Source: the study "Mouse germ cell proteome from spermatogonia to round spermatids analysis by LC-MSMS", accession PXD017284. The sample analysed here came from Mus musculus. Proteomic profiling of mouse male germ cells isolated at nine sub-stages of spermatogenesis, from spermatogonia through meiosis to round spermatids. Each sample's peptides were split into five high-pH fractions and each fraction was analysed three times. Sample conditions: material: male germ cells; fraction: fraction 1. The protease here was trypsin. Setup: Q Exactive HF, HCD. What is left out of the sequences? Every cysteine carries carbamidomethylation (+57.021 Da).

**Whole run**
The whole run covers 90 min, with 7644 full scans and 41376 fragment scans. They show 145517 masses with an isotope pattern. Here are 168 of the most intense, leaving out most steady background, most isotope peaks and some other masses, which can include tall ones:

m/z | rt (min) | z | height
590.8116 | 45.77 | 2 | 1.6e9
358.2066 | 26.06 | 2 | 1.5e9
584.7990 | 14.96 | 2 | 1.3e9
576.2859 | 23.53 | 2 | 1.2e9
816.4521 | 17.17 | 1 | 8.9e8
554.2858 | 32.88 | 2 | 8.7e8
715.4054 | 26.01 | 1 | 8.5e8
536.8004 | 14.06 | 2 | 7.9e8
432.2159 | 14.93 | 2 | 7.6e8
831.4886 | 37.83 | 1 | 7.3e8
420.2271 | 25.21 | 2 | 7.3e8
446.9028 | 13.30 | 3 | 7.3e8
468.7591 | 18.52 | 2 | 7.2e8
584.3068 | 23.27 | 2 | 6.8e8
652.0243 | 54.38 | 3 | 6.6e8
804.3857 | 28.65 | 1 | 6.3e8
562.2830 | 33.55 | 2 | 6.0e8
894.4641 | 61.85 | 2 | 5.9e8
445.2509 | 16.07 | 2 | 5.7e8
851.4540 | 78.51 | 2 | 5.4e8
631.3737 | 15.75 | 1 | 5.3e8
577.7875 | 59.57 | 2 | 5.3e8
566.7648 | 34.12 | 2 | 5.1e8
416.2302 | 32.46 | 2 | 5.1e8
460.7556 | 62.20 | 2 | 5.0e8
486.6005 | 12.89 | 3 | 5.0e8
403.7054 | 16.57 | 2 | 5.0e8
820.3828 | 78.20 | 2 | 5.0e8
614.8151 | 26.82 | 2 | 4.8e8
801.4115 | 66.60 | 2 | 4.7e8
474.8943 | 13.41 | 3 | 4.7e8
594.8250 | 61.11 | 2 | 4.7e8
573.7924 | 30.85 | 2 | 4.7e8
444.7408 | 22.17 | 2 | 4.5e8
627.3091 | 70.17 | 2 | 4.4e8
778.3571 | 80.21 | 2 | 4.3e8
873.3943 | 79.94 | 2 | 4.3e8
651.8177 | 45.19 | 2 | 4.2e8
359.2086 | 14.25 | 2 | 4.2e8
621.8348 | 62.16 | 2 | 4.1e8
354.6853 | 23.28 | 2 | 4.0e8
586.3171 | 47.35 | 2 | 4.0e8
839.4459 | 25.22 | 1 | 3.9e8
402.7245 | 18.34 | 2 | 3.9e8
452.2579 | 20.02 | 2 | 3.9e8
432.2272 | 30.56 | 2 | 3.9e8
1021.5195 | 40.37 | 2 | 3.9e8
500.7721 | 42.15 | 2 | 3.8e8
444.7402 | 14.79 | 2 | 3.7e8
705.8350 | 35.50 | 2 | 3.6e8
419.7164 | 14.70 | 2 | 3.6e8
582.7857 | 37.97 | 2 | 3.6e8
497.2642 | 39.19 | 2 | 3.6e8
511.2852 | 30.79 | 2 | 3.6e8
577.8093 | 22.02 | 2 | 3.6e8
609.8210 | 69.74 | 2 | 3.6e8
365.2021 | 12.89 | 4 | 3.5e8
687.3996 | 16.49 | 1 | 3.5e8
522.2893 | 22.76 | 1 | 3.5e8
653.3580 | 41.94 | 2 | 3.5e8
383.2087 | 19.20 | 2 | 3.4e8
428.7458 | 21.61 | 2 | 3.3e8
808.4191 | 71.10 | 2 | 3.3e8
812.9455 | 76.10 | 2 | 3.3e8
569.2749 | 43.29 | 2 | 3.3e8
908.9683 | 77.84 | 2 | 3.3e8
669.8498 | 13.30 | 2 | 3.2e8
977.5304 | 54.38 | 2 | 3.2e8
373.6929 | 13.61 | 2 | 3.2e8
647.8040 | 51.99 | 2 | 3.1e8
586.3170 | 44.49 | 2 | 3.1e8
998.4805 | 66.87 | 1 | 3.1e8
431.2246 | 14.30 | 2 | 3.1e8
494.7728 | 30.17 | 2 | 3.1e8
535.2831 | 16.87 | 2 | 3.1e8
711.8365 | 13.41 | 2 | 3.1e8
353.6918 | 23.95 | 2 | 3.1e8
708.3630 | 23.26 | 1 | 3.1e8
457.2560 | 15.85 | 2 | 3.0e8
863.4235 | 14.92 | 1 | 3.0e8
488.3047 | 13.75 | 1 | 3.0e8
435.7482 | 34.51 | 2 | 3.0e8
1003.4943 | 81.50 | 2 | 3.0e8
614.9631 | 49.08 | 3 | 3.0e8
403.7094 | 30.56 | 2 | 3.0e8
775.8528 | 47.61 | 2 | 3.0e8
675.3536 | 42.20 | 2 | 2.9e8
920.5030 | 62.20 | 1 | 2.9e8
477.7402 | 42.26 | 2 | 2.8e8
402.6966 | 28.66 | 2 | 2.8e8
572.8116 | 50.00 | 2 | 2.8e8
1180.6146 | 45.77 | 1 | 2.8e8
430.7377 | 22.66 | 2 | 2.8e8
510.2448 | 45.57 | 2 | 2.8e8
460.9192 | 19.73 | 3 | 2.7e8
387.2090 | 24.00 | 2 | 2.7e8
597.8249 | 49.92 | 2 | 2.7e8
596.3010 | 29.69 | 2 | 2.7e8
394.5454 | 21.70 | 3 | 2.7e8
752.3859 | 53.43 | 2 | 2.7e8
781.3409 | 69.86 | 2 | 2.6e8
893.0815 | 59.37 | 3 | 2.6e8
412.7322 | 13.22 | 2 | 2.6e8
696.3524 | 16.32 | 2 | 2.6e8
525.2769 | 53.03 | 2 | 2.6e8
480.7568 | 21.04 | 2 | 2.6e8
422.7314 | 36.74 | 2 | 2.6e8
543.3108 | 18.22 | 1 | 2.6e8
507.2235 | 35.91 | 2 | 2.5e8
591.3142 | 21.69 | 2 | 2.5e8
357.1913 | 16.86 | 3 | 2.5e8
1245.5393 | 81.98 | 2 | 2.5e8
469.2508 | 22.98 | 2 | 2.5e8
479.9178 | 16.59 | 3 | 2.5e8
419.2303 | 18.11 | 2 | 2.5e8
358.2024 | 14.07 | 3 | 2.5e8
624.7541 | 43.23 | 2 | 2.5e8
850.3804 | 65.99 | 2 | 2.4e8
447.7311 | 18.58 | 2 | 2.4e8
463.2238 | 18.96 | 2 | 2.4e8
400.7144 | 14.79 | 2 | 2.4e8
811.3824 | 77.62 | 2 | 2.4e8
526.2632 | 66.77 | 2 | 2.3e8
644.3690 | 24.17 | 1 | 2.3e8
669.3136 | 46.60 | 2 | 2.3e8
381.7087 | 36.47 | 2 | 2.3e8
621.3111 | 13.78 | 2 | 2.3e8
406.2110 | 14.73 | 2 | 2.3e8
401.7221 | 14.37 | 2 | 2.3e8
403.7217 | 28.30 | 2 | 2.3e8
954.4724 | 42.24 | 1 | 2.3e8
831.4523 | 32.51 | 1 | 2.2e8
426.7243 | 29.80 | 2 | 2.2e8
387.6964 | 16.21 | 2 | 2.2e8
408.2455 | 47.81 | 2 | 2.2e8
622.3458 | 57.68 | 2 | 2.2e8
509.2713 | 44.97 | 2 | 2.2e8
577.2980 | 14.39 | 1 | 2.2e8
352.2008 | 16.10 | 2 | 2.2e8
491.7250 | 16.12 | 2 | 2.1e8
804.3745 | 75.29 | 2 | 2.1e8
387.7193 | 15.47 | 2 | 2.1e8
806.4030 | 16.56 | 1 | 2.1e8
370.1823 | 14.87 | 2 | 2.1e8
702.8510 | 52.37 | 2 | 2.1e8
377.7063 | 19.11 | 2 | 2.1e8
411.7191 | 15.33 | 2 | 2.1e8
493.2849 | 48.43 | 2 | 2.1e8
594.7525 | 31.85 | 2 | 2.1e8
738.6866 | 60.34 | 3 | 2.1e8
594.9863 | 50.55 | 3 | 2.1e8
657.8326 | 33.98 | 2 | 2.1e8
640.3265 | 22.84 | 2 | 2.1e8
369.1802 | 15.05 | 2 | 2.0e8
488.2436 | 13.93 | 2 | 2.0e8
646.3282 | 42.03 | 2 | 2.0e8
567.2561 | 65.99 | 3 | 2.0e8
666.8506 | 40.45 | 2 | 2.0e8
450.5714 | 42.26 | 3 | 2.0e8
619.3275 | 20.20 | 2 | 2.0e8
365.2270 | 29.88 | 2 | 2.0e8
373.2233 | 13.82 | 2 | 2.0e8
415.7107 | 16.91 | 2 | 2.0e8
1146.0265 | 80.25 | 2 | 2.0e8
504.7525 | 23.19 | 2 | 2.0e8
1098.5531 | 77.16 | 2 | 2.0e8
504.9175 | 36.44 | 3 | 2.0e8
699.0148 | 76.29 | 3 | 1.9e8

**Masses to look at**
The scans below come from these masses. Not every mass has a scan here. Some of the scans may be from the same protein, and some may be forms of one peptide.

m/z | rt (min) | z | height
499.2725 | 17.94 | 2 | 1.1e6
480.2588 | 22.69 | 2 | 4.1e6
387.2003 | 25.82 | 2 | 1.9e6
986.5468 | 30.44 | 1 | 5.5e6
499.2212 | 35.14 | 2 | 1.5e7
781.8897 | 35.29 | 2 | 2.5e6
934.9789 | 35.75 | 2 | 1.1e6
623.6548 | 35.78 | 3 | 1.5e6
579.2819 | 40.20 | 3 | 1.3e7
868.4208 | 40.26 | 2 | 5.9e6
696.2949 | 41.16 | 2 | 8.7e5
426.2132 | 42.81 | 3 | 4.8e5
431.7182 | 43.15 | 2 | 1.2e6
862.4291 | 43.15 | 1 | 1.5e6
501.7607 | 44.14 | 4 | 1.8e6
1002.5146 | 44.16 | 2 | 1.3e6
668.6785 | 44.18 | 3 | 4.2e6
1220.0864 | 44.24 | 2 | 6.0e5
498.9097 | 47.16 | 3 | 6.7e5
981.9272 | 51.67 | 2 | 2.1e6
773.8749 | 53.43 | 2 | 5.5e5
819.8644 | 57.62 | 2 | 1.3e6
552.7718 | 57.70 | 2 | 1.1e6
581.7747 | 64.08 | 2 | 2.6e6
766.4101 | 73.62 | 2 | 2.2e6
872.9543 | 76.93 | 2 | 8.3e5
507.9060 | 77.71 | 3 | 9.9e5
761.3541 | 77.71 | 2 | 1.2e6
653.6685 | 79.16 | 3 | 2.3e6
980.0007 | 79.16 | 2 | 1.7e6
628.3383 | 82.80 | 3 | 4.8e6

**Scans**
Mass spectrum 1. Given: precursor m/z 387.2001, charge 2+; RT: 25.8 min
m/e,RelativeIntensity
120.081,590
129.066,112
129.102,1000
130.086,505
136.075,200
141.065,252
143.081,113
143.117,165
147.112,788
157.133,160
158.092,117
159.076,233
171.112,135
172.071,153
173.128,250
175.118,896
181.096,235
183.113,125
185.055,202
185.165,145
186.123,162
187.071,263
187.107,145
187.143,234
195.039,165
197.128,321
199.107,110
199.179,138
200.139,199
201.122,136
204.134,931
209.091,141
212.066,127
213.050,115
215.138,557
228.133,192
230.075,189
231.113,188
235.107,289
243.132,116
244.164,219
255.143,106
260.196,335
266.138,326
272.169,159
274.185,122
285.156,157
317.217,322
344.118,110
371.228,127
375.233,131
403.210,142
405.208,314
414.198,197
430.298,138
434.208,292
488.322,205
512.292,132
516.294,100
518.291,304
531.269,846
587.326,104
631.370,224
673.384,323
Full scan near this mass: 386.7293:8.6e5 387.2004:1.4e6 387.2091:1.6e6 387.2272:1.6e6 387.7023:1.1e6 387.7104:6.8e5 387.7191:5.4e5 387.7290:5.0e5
Annotation: 175.118 (y1 +R), 272.169 (y2 +P), 403.210 (y3 +M), 516.294 (y4 +L), 587.326 (y5 +A), 187.071 (b2 +AD), 158.092 (y1-17), 255.143 (y2-17), 159.076 (a2)
Putative peptide: ADALMPR (confidence 0.90)
Protein: Septin-1 (Septin1, P42209)

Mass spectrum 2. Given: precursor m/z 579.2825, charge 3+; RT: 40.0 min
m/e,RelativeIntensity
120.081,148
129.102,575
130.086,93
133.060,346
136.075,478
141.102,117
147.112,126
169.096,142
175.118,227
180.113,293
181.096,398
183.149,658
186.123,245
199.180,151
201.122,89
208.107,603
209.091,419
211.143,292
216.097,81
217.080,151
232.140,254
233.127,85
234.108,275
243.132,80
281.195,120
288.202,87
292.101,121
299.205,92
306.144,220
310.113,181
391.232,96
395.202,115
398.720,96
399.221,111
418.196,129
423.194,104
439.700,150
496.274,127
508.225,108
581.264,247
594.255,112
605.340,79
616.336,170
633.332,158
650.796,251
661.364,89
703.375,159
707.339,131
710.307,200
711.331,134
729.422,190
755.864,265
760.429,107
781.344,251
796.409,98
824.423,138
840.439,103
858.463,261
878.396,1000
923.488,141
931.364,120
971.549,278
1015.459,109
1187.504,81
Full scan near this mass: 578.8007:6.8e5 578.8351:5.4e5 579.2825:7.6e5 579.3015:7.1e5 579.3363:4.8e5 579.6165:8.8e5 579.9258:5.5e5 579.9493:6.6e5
Annotation: 175.118 (y1 +R), 232.140 (y2 +G), 181.096 (y3^2 +E), 581.264 (y5 +YG), 710.307 (y6 +E), 781.344 (y7 +A), 878.396 (y8 +P), 439.700 (y8^2), 1015.459 (y9 +H), 1187.504 (y11 +GD), 594.255 (y11^2), 650.796 (y12^2 +L), 707.339 (y13^2 +L), 755.864 (y14^2 +P), 208.107 (b2-18), 209.091 (b2-17), 306.144 (b3-17), 703.375 (b7-18), 840.439 (b8-18), 141.102 (int PA-28), 169.096 (int PA), 183.149 (int PL-28), 211.143 (int PL), 310.113 (int GDH), 399.221 (int LLGD), 423.194 (int LGDH), 496.274 (int PLLGD), 633.332 (int PLLGDH), 136.075 (Y immonium)
Putative peptide: QPPLLGDHPAEYGEGR (confidence 0.99)
Protein: a variant or close relative of Heterogeneous nuclear ribonucleoprotein L (Hnrnpl, Q8R081)

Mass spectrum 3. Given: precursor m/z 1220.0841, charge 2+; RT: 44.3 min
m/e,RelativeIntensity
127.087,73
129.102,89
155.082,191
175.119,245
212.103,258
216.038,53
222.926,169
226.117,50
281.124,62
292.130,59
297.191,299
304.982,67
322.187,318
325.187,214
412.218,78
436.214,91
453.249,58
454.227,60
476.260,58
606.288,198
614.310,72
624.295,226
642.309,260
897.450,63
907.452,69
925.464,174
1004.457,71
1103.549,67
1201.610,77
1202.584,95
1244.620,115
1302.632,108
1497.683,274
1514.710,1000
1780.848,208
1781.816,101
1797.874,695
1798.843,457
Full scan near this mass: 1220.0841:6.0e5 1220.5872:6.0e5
Annotation: 1103.549 (y11), 1302.632 (y13 +AQ), 1514.710 (y15 +PD), 1797.874 (y18 +PSV), 155.082 (b2 +GP), 212.103 (b3 +G), 325.187 (b4 +L), 412.218 (b5 +S), 642.309 (b7 +TE), 925.464 (b10 +PSV), 1497.683 (y15-17), 1780.848 (y18-17), 624.295 (b7-18), 907.452 (b10-18), 127.087 (a2), 297.191 (a4), 614.310 (a7)
Putative peptide: GPGLSTEPSVPDAQVSTRPSQSAGN (confidence 0.90)
Protein: 28S rRNA (cytosine-C(5))-methyltransferase (Nop2, Q922K7)

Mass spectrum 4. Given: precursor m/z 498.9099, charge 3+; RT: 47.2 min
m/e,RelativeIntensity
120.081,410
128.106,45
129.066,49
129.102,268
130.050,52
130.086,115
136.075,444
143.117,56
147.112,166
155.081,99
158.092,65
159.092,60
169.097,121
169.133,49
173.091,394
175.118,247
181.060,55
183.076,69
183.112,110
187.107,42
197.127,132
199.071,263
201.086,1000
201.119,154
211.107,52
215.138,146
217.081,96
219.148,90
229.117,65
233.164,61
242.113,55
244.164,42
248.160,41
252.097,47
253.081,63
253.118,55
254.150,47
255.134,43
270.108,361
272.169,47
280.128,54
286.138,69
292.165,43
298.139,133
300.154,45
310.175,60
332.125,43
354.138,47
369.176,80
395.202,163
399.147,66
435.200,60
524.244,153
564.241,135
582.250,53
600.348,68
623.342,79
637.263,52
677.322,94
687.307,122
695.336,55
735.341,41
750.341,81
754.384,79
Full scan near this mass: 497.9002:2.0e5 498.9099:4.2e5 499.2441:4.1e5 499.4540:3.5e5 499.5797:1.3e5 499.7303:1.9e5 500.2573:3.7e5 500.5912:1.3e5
Annotation: 175.118 (y1 +R), 395.202 (y3 +GY), 524.244 (y4 +E), 687.307 (y5 +Y), 229.117 (b2 +EV), 582.250 (b5 +THD), 695.336 (b6 +L), 158.092 (y1-17), 211.107 (b2-18), 564.241 (b5-18), 677.322 (b6-18), 354.138 (int THD), 136.075 (Y immonium)
Putative peptide: EVTHDLLYEGYR (confidence 0.99)
Protein: Septin-1 (Septin1, P42209)

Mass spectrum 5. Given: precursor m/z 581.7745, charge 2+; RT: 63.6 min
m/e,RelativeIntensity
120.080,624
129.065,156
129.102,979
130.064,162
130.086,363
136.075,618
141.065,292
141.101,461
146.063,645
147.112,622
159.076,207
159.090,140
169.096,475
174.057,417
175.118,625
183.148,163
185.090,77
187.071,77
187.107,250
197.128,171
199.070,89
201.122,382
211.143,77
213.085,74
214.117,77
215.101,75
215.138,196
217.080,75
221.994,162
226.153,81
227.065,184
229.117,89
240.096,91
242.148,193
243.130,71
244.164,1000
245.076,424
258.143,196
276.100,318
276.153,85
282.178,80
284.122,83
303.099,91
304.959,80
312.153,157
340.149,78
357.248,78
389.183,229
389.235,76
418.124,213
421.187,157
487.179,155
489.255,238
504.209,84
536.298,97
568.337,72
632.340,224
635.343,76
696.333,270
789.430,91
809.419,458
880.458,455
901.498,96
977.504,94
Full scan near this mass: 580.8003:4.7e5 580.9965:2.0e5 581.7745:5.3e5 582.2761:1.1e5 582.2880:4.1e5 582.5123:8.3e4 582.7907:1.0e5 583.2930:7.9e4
Annotation: 147.112 (y1 +K), 244.164 (y2 +P), 357.248 (y3 +L), 632.340 (y5 +M[Oxidation]Q), 174.057 (b1 +[Acetyl]-M), 303.099 (b2 +E), 418.124 (b3 +D), 129.102 (y1-18), 130.086 (y1-17), 226.153 (y2-18), 146.063 (a1), 389.183 (int IM[Oxidation]Q), 504.209 (int DIM[Oxidation]Q)
Putative peptide: [Acetyl]-MEDIM[Oxidation]QLPK (confidence 0.99)
Protein: Replication protein A 14 kDa subunit (Rpa3, Q9CQ71)

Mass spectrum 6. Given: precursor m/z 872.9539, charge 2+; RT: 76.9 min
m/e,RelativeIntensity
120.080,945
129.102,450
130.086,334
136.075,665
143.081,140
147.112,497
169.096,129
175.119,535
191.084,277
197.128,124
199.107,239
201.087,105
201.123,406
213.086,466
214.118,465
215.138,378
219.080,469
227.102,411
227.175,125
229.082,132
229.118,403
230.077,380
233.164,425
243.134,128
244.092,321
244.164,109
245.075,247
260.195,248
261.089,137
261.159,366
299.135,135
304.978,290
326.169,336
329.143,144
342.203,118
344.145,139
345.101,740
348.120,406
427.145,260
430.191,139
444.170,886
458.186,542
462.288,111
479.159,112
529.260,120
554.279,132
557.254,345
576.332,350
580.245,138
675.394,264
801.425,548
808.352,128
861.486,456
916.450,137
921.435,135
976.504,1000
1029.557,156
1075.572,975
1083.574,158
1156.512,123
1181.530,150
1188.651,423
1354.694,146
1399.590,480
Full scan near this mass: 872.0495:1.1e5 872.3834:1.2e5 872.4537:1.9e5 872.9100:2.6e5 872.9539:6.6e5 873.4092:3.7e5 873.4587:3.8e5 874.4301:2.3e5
Annotation: 147.112 (y1 +K), 260.195 (y2 +L), 462.288 (y4 +TT), 576.332 (y5 +N), 675.394 (y6 +V), 861.486 (y7 +W), 976.504 (y8 +N[Deamidated]), 1075.572 (y9 +V), 1188.651 (y10 +I), 214.118 (b2 +VN), 329.143 (b3 +D), 444.170 (b4 +D), 557.254 (b5 +I), 129.102 (y1-18), 130.086 (y1-17), 427.145 (b4-17), 529.260 (a5), 342.203 (int DII), 344.145 (int DDI), 345.101 (int NDD), 458.186 (int NDDI)
Putative peptide: VNDDIIVN[Deamidated]WVNTTLK (confidence 0.99)
Protein: Plastin-2 (Lcp1, Q61233)

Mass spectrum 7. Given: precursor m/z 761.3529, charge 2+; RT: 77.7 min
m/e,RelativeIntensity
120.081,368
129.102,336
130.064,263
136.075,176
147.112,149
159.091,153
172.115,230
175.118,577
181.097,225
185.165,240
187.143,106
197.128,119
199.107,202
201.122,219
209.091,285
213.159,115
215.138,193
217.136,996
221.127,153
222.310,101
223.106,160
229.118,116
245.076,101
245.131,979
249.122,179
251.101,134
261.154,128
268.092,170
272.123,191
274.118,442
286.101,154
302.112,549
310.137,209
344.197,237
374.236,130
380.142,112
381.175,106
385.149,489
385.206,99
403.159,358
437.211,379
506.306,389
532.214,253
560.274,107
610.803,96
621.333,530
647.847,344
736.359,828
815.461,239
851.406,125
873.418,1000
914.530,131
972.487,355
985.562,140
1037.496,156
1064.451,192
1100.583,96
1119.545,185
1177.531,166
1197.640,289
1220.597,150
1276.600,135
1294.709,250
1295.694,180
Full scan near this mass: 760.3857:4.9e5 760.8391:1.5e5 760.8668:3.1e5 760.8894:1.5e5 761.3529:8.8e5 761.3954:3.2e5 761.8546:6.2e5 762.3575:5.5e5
Annotation: 175.118 (y1 +R), 506.306 (y4 +IFA), 621.333 (y5 +D), 736.359 (y6 +N[Deamidated]), 873.418 (y7 +H), 437.211 (y7^2), 972.487 (y8 +V), 1119.545 (y9 +F), 560.274 (y9^2), 1220.597 (y10 +T), 610.803 (y10^2), 302.112 (b2 +DW), 403.159 (b3 +T), 385.149 (b3-18), 532.214 (b4-18), 274.118 (a2), 201.122 (int DI-28), 221.127 (int TF-28), 229.118 (int DI), 249.122 (int TF), 120.081 (F immonium), 159.091 (W immonium)
Putative peptide: DWTFVHN[Deamidated]DIFAR (confidence 0.99)
Protein: Ribosome biogenesis protein SLX9 homolog (Slx9, P58468)

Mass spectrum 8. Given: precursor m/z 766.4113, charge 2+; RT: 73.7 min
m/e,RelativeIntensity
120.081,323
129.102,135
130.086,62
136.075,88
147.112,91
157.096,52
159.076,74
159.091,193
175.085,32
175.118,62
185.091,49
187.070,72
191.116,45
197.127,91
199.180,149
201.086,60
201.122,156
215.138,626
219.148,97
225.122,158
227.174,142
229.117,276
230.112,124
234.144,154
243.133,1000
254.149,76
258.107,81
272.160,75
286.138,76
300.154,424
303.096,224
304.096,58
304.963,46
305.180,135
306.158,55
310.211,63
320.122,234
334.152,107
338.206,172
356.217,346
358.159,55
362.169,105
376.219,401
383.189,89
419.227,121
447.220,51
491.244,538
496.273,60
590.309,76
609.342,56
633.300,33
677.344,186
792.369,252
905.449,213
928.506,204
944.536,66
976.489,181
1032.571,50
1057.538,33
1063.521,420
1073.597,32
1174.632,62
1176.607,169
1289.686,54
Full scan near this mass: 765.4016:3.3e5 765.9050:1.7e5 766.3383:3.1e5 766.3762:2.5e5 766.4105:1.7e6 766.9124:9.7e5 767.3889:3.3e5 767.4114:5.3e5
Annotation: 147.112 (y1 +K), 234.144 (y2 +S), 305.180 (y3 +A), 376.219 (y4 +A), 491.244 (y5 +N[Deamidated]), 590.309 (y6 +V), 677.344 (y7 +S), 792.369 (y8 +D), 905.449 (y9 +I), 976.489 (y10 +A), 1063.521 (y11 +S), 1176.607 (y12 +L), 1289.686 (y13 +L), 243.133 (b2 +EL), 356.217 (b3 +L), 129.102 (y1-18), 130.086 (y1-17), 225.122 (b2-18), 338.206 (b3-18), 215.138 (a2), 159.076 (int SA), 187.070 (int N[Deamidated]A), 199.180 (int LL-28), 201.122 (int LS), 227.174 (int LL), 229.117 (int ID), 230.112 (int AAS), 254.149 (int LSA-18), 258.107 (int N[Deamidated]AA), 272.160 (int LSA), 286.138 (int VN[Deamidated]A), 300.154 (int AID)
Putative peptide: ELLLSAIDSVN[Deamidated]AASK (confidence 0.99)
Protein: 28S rRNA (cytosine-C(5))-methyltransferase (Nop2, Q922K7)

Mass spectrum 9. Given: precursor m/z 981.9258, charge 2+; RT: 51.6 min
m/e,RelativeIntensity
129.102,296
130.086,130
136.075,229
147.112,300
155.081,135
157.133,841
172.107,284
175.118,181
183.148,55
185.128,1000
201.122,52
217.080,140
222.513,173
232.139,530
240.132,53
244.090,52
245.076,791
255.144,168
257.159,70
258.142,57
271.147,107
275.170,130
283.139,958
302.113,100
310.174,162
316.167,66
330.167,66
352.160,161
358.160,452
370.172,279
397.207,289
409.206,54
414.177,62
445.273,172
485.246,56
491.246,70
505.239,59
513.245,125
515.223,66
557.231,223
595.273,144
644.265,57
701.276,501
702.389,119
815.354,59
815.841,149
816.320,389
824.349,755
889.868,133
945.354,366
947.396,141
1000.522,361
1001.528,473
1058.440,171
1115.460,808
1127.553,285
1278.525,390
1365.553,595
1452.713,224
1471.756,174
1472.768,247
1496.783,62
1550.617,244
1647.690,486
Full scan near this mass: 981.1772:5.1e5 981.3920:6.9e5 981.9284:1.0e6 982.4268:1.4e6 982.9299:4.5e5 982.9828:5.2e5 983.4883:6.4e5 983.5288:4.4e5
Annotation: 147.112 (y1 +K), 310.174 (y2 +Y), 397.207 (y3 +S), 557.231 (y4 +C), 644.265 (y5 +S), 816.320 (y7 +DG), 945.354 (y8 +E), 1058.440 (y9 +L), 1115.460 (y10 +G), 1278.525 (y11 +Y), 1365.553 (y12 +S), 1550.617 (y14 +GQ), 1647.690 (y15 +P), 824.349 (y15^2), 889.868 (y16^2 +M), 185.128 (b2 +AI), 316.167 (b3 +M), 129.102 (y1-18), 130.086 (y1-17), 815.841 (y15-17^2), 157.133 (a2), 155.081 (int PG), 217.080 (int ED-28), 245.076 (int ED), 283.139 (int PGQ), 358.160 (int LED), 370.172 (int PGQS), 414.177 (int MPGQ), 136.075 (Y immonium)
Putative peptide: AIMPGQSYGLEDGSCSYK (confidence 0.99)
Protein: Heterogeneous nuclear ribonucleoprotein L (Hnrnpl, Q8R081)

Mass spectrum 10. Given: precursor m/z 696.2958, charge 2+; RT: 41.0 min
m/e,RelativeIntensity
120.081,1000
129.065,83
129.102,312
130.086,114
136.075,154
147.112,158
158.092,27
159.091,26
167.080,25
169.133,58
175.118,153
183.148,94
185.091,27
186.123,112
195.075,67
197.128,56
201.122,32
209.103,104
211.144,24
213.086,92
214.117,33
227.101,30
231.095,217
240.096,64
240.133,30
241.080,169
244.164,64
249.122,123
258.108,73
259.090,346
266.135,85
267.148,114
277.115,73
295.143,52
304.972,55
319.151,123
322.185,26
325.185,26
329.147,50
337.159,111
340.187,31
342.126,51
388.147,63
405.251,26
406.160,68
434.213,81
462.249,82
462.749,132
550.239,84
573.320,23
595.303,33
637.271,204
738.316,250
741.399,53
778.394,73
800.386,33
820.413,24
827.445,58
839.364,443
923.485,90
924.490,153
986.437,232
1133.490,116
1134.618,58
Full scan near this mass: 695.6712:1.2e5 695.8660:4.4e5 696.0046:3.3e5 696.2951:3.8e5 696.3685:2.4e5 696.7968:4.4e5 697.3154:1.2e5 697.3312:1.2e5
Annotation: 175.118 (y1 +R), 550.239 (y5), 637.271 (y6 +S), 738.316 (y7 +T), 839.364 (y8 +T), 986.437 (y9 +F), 259.090 (b2 +EE), 406.160 (b3 +F), 158.092 (y1-17), 241.080 (b2-18), 388.147 (b3-18), 231.095 (a2), 129.065 (int AG), 249.122 (int FT), 267.148 (int FF-28), 277.115 (int EF), 295.143 (int FF), 120.081 (F immonium)
Putative peptide: EEFFTTSSCAGR (confidence 0.99)
Protein: tRNA wybutosine-synthesizing protein 3 homolog (Tyw3, Q8BSA9)

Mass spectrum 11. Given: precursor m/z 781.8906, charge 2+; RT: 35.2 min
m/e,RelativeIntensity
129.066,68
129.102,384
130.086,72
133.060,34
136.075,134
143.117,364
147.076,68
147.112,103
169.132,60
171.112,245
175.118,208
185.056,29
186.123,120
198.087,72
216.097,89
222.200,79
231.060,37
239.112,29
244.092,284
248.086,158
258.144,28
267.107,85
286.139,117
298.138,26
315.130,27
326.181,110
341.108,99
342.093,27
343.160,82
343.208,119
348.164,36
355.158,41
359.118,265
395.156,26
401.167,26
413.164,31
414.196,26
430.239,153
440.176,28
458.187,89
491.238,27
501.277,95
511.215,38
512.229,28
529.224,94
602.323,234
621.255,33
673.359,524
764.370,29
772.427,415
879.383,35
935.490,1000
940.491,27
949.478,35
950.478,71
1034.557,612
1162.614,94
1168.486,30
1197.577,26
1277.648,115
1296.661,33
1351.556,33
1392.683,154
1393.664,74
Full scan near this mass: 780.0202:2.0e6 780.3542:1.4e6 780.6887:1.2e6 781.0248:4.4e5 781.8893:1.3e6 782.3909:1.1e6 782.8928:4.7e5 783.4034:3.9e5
Annotation: 175.118 (y1 +R), 343.208 (y3 +PA), 430.239 (y4 +S), 501.277 (y5 +A), 602.323 (y6 +T), 673.359 (y7 +A), 772.427 (y8 +V), 935.490 (y9 +Y), 1034.557 (y10 +V), 1162.614 (y11 +Q), 1277.648 (y12 +N[Deamidated]), 1392.683 (y13 +D), 171.112 (b2 +AV), 286.139 (b3 +D), 401.167 (b4 +N[Deamidated]), 529.224 (b5 +Q), 326.181 (y3-17), 511.215 (b5-18), 143.117 (a2), 258.144 (a3), 216.097 (int N[Deamidated]Q-28), 231.060 (int DN[Deamidated]), 244.092 (int N[Deamidated]Q), 343.160 (int N[Deamidated]QV), 359.118 (int DN[Deamidated]Q), 458.187 (int VDN[Deamidated]Q), 136.075 (Y immonium)
Putative peptide: AVDN[Deamidated]QVYVATASPAR (confidence 0.99)
Protein: Omega-amidase NIT2 (Nit2, Q9JHW2)

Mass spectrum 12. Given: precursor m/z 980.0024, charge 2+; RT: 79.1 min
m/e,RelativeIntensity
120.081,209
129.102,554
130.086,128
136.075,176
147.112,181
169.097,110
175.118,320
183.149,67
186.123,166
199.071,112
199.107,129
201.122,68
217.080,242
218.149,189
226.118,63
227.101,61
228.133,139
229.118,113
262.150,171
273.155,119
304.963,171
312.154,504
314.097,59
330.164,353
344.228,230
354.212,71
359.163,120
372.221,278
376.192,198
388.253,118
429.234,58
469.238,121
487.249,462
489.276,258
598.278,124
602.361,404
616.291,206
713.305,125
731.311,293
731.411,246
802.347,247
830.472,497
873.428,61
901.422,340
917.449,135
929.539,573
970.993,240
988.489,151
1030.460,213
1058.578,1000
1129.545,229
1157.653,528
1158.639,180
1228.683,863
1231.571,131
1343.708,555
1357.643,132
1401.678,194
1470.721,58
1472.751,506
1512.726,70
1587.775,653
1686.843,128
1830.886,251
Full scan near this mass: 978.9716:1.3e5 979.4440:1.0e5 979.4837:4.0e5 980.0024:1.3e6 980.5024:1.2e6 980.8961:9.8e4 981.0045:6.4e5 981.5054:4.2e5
Annotation: 175.118 (y1 +R), 262.150 (y2 +S), 376.192 (y3 +N), 489.276 (y4 +L), 602.361 (y5 +L), 830.472 (y7 +VE), 929.539 (y8 +V), 1058.578 (y9 +E), 1157.653 (y10 +V), 1228.683 (y11 +A), 1343.708 (y12 +D), 1472.751 (y13 +E), 1587.775 (y14 +D), 1686.843 (y15 +V), 1830.886 (y17 +GS), 186.123 (b2 +KG), 273.155 (b3 +S), 372.221 (b4 +V), 487.249 (b5 +D), 616.291 (b6 +E), 731.311 (b7 +D), 802.347 (b8 +A), 901.422 (b9 +V), 1030.460 (b10 +E), 1129.545 (b11 +V), 1357.643 (b13 +VE), 1470.721 (b14 +L), 359.163 (y3-17), 169.097 (b2-17), 354.212 (b4-18), 469.238 (b5-18), 598.278 (b6-18), 713.305 (b7-18), 344.228 (a4), 873.428 (a9), 970.993 (precursor-18^2), 201.122 (int VE-28), 228.133 (int LN), 229.118 (int VE)
Putative peptide: KGSVDEDAVEVVELLNSR (confidence 0.99)
Protein: tRNA wybutosine-synthesizing protein 3 homolog (Tyw3, Q8BSA9)

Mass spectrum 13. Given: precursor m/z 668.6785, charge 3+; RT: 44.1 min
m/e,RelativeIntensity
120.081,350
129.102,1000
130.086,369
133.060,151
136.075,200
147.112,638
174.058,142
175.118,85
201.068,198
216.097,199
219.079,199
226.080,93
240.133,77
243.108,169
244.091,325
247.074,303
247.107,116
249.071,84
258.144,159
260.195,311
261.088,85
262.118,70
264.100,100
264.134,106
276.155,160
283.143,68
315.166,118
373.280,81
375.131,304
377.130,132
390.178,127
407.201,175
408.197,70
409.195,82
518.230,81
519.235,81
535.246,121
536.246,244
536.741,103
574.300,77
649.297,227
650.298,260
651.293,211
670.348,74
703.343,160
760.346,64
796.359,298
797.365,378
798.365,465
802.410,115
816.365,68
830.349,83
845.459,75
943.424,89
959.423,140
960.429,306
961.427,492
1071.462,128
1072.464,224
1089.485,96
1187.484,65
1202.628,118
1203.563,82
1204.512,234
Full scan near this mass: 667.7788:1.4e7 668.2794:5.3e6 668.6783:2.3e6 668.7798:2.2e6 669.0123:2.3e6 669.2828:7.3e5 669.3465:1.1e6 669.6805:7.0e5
Annotation: 147.112 (y1 +K), 260.195 (y2 +L), 373.280 (y3 +I), 845.459 (y7), 1202.628 (y11), 574.300 (b5), 703.343 (b6 +E), 802.410 (b7 +V), 129.102 (y1-18), 130.086 (y1-17)
Putative peptide: KSQVMEVGGDKDDEIILK (confidence 0.90)
Protein: MKI67 FHA domain-interacting nucleolar phosphoprotein (Nifk, Q91VE6)

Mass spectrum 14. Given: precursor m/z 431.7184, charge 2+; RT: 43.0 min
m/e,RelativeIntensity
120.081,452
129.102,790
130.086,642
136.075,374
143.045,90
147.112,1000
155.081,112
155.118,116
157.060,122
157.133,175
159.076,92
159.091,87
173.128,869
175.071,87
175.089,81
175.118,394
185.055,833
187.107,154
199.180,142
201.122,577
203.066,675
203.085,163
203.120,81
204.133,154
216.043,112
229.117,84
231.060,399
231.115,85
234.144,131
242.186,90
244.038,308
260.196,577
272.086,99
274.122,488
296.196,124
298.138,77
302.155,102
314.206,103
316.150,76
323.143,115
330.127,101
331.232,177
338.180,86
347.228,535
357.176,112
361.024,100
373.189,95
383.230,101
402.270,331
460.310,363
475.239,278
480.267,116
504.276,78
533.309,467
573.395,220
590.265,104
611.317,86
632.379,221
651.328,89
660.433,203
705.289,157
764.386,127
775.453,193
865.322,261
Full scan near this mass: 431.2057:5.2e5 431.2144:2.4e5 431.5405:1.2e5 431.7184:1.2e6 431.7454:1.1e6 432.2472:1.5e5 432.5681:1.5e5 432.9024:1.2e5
Annotation: 147.112 (y1 +K), 260.196 (y2 +L), 331.232 (y3 +A), 402.270 (y4 +A), 533.309 (y5 +M), 632.379 (y6 +V), 231.060 (b2 +DD), 330.127 (b3 +V), 129.102 (y1-18), 130.086 (y1-17), 242.186 (y2-18), 314.206 (y3-17), 203.066 (a2), 274.122 (int MAA), 373.189 (int VMAA)
Putative peptide: DDVMAALK (confidence 0.99)
Protein: tRNA wybutosine-synthesizing protein 3 homolog (Tyw3, Q8BSA9)

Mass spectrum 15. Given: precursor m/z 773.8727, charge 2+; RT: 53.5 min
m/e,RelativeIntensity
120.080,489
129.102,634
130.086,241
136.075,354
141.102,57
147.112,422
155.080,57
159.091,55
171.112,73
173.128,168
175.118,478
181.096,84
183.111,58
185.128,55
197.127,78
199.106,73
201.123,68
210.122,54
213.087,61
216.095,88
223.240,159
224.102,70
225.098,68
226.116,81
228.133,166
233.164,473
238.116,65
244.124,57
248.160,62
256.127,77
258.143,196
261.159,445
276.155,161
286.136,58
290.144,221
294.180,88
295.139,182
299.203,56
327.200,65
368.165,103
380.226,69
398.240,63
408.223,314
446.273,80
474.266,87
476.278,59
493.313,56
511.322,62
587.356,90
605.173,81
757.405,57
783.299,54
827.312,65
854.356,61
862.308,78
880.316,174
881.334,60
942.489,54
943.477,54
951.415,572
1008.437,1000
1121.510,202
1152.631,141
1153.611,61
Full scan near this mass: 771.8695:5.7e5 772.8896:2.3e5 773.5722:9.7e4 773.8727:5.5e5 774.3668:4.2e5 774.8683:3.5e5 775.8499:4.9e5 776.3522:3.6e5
Annotation: 175.118 (y1 +R), 290.144 (y2 +D), 854.356 (y8), 951.415 (y9 +P), 1008.437 (y10 +G), 1121.510 (y11 +L), 171.112 (b2 +LG), 228.133 (b3 +G), 210.122 (b3-18), 408.223 (b5-18), 226.116 (int PGA), 238.116 (int GPT-18), 256.127 (int GPT), 120.080 (F immonium)
Putative peptide: LGGPTLGPGAFSSDDR (confidence 0.99)
Protein: Histone-lysine N-methyltransferase 2D (Kmt2d, Q6PDK2)

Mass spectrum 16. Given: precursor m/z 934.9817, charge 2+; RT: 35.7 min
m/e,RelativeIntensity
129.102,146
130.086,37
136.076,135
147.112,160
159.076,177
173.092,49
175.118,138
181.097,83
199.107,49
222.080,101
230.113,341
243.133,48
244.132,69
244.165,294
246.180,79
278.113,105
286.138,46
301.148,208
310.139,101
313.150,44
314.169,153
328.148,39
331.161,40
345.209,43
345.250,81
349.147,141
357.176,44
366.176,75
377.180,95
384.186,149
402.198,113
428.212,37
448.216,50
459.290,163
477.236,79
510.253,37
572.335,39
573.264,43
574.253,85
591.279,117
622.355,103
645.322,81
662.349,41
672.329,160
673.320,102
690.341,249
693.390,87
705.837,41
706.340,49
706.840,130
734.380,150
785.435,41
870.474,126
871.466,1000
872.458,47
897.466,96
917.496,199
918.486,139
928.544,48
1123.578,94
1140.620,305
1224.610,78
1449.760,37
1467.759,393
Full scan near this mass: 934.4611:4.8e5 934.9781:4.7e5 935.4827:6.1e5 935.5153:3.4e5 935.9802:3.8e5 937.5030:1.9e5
Annotation: 147.112 (y1 +K), 244.165 (y2 +P), 345.209 (y3 +T), 572.335 (y5 +QV), 928.544 (y8 +LKD), 1140.620 (y10 +PD), 1467.759 (y13 +PTE), 734.380 (y13^2), 159.076 (b2 +SA), 230.113 (b3 +A), 301.148 (b4 +A), 402.198 (b5 +T), 129.102 (y1-18), 130.086 (y1-17), 1123.578 (y10-17), 1449.760 (y13-18), 384.186 (b5-18), 310.139 (int PTE-18), 328.148 (int PTE)
Putative peptide: SAAATPTEPDLKDQVTPK (confidence 0.99)
Protein: 28S rRNA (cytosine-C(5))-methyltransferase (Nop2, Q922K7)

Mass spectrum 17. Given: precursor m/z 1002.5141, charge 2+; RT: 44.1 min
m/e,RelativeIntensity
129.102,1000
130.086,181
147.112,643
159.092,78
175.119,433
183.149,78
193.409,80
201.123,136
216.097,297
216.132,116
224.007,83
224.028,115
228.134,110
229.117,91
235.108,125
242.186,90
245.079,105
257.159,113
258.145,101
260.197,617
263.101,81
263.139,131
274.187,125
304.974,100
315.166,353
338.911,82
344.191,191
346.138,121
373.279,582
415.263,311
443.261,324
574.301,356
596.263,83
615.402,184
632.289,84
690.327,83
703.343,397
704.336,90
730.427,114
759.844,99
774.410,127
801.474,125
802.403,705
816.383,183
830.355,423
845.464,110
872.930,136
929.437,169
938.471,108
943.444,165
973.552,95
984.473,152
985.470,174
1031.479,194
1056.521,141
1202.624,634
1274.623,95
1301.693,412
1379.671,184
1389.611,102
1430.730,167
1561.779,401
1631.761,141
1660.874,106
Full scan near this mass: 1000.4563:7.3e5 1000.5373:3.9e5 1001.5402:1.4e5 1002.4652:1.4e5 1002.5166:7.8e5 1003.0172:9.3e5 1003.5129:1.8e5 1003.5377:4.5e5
Same neutral mass as scan 13, in a different charge state and at about the same time. The peaks in common include scan 13's b5, b6, b7, y1, y2, y3, y7 and y11.
Annotation: 147.112 (y1 +K), 260.197 (y2 +L), 373.279 (y3 +I), 615.402 (y5 +EI), 730.427 (y6 +D), 845.464 (y7 +D), 973.552 (y8 +K), 1202.624 (y11 +GGD), 1301.693 (y12 +V), 1430.730 (y13 +E), 1561.779 (y14 +M), 1660.874 (y15 +V), 938.471 (y17^2 +SQ), 216.132 (b2 +KS), 344.191 (b3 +Q), 443.261 (b4 +V), 574.301 (b5 +M), 703.343 (b6 +E), 802.403 (b7 +V), 1031.479 (b10 +GGD), 1274.623 (b12 +KD), 1389.611 (b13 +D), 759.844 (b14^2 +E), 1631.761 (b15 +I), 816.383 (b15^2), 872.930 (b16^2 +I), 129.102 (y1-18), 130.086 (y1-17), 242.186 (y2-18), 415.263 (a4), 201.123 (int EV-28), 216.097 (int SQ), 228.134 (int QV), 229.117 (int EV), 245.079 (int DE), 315.166 (int SQV)
Putative peptide: KSQVMEVGGDKDDEIILK (confidence 0.99)
Protein: MKI67 FHA domain-interacting nucleolar phosphoprotein (Nifk, Q91VE6)

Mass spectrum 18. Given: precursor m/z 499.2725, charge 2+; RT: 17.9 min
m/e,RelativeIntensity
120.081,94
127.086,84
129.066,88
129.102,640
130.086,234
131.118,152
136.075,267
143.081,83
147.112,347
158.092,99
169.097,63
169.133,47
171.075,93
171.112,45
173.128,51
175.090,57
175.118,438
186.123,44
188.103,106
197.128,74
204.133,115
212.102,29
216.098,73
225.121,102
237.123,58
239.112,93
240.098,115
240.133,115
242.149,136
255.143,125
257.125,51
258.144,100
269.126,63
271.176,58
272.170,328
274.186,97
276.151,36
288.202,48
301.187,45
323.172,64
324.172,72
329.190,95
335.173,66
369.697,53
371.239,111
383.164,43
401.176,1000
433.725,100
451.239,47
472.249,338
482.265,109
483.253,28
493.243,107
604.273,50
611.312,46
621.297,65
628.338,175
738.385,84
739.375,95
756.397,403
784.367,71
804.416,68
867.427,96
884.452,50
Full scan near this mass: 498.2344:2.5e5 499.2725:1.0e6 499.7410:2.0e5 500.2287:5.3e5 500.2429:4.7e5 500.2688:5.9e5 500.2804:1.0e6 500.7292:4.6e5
Annotation: none
Putative peptide: no confident match

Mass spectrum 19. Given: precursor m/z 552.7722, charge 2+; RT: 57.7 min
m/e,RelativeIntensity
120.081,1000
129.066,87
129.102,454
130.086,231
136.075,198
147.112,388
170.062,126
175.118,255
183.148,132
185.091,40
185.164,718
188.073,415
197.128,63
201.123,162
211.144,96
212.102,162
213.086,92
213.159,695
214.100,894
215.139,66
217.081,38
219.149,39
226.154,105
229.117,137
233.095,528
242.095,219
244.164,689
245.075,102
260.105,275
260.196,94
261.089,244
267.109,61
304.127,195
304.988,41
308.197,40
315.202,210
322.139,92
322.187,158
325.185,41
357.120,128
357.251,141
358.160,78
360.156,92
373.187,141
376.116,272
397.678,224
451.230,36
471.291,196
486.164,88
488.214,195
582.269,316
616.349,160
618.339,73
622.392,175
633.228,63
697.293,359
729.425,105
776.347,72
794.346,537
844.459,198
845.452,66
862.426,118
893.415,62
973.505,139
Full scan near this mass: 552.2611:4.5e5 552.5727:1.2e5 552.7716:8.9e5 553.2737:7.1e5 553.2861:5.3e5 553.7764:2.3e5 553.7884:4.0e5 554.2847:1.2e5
Against scan 5, this peptide measures about 58.00 Da lighter. Shared peaks include scan 5's y1, y2 and y3.
Annotation: 147.112 (y1 +K), 244.164 (y2 +P), 357.251 (y3 +L), 616.349 (y5 +MQ), 729.425 (y6 +I), 844.459 (y7 +D), 973.505 (y8 +E), 261.089 (b2 +ME), 376.116 (b3 +D), 129.102 (y1-18), 130.086 (y1-17), 226.154 (y2-18), 233.095 (a2), 358.160 (int EDI), 360.156 (int DIM), 373.187 (int IMQ), 488.214 (int DIMQ)
Putative peptide: MEDIMQLPK (confidence 0.99)
Protein: Replication protein A 14 kDa subunit (Rpa3, Q9CQ71)

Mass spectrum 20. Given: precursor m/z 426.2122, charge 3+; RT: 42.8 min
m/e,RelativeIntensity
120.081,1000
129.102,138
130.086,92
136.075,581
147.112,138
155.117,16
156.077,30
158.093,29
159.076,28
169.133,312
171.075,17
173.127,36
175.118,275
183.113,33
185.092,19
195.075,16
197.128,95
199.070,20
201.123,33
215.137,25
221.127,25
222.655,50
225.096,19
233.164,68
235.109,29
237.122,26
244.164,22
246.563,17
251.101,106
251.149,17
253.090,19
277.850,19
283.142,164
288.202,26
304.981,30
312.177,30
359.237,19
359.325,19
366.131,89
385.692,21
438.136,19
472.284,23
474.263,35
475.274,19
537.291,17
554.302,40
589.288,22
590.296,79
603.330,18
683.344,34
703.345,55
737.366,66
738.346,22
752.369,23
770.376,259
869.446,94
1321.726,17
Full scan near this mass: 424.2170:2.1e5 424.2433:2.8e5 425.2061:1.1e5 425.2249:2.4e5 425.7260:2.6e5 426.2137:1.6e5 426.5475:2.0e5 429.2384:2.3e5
Annotation: 175.118 (y1 +R), 312.177 (y2 +H), 554.302 (y4 +EL), 683.344 (y5 +E), 770.376 (y6 +S), 385.692 (y6^2), 869.446 (y7 +V), 158.093 (y1-17), 752.369 (y6-18), 283.142 (a2), 169.133 (int PV-28), 197.128 (int PV), 251.149 (int LH), 120.081 (F immonium), 136.075 (Y immonium)
Putative peptide: FYPVSEELHR (confidence 0.85); else something else (confidence 0.15)
Protein: Histone-lysine N-methyltransferase 2D (Kmt2d, Q6PDK2)

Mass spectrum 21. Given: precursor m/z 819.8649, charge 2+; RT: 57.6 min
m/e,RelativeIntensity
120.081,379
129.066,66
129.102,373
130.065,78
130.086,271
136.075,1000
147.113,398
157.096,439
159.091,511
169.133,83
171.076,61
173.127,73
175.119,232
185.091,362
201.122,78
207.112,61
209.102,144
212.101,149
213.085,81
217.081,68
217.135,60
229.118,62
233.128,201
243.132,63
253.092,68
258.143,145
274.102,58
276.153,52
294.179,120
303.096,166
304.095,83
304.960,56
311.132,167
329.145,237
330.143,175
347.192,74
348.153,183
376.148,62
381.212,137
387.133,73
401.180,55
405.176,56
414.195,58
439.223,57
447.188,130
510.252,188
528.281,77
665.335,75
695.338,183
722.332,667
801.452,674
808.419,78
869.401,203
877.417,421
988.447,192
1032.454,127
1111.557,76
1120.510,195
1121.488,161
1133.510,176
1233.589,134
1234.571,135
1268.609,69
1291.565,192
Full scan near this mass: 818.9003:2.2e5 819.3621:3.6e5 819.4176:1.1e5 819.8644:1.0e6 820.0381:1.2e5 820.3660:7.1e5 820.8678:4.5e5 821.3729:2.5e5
Annotation: 147.113 (y1 +K), 276.153 (y2 +E), 347.192 (y3 +A), 510.252 (y4 +Y), 722.332 (y6 +PD), 869.401 (y7 +F), 1032.454 (y8 +Y), 1133.510 (y9 +T), 1234.571 (y10 +T), 1291.565 (y11 +G), 185.091 (b2 +SP), 348.153 (b3 +Y), 405.176 (b4 +G), 129.102 (y1-18), 130.086 (y1-17), 258.143 (y2-18), 330.143 (b3-18), 157.096 (a2), 213.085 (int PD), 376.148 (int PDY), 447.188 (int PDYA), 120.081 (F immonium), 136.075 (Y immonium)
Putative peptide: SPYGTTYFPDYAEK (confidence 0.99)
Protein: Omega-amidase NIT2 (Nit2, Q9JHW2)

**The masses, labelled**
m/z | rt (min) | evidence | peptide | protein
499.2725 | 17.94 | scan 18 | unknown | -
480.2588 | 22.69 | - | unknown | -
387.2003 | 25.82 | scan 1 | ADALMPR | Septin1
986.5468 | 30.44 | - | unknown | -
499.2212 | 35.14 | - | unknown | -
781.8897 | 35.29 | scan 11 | AVDN[Deamidated]QVYVATASPAR | Nit2
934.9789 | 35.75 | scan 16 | SAAATPTEPDLKDQVTPK | Nop2
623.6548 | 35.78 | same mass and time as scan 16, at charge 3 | SAAATPTEPDLKDQVTPK | Nop2
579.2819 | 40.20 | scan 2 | QPPLLGDHPAEYGEGR | a variant or close relative of Hnrnpl
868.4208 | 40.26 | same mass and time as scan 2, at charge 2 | QPPLLGDHPAEYGEGR | a variant or close relative of Hnrnpl
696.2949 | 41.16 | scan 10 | EEFFTTSSCAGR | Tyw3
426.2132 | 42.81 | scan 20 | FYPVSEELHR | Kmt2d
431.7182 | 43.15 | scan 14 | DDVMAALK | Tyw3
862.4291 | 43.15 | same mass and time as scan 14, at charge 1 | DDVMAALK | Tyw3
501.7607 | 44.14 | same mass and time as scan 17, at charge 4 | KSQVMEVGGDKDDEIILK | Nifk
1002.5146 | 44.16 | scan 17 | KSQVMEVGGDKDDEIILK | Nifk
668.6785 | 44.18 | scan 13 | KSQVMEVGGDKDDEIILK | Nifk
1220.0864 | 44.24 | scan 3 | GPGLSTEPSVPDAQVSTRPSQSAGN | Nop2
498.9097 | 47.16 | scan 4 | EVTHDLLYEGYR | Septin1
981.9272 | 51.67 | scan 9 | AIMPGQSYGLEDGSCSYK | Hnrnpl
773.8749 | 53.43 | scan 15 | LGGPTLGPGAFSSDDR | Kmt2d
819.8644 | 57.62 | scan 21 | SPYGTTYFPDYAEK | Nit2
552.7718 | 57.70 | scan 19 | MEDIMQLPK | Rpa3
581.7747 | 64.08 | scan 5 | [Acetyl]-MEDIM[Oxidation]QLPK | Rpa3
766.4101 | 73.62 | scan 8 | ELLLSAIDSVN[Deamidated]AASK | Nop2
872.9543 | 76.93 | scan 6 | VNDDIIVN[Deamidated]WVNTTLK | Lcp1
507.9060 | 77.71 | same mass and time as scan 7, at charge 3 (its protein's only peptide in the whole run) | DWTFVHN[Deamidated]DIFAR | Slx9 (rests on one peptide)
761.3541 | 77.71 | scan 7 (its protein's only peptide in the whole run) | DWTFVHN[Deamidated]DIFAR | Slx9 (rests on one peptide)
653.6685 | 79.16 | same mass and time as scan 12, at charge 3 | KGSVDEDAVEVVELLNSR | Tyw3
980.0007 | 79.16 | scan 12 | KGSVDEDAVEVVELLNSR | Tyw3
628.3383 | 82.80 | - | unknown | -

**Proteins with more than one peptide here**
- Scans 1 and 4: 2 peptides of Septin-1 (Septin1, P42209). These scans cover residues 172-178 and 278-289 of its 366 residues.
- Scans 2 and 9: 2 peptides of Heterogeneous nuclear ribonucleoprotein L (Hnrnpl, Q8R081) or of its close relatives.
- Scans 3, 8 and 16: 3 peptides of 28S rRNA (cytosine-C(5))-methyltransferase (Nop2, Q922K7). These scans cover residues 478-492, 584-601 and 641-665 of its 793 residues.
- Scans 10, 12 and 14: 3 peptides of tRNA wybutosine-synthesizing protein 3 homolog (Tyw3, Q8BSA9). These scans cover residues 23-52 and 83-90 of its 257 residues.
- Scans 11 and 21: 2 peptides of Omega-amidase NIT2 (Nit2, Q9JHW2). These scans cover residues 47-60 and 196-210 of its 276 residues.
- Scans 15 and 20: 2 peptides of Histone-lysine N-methyltransferase 2D (Kmt2d, Q6PDK2). These scans cover residues 2714-2729 and 2899-2908 of its 5588 residues.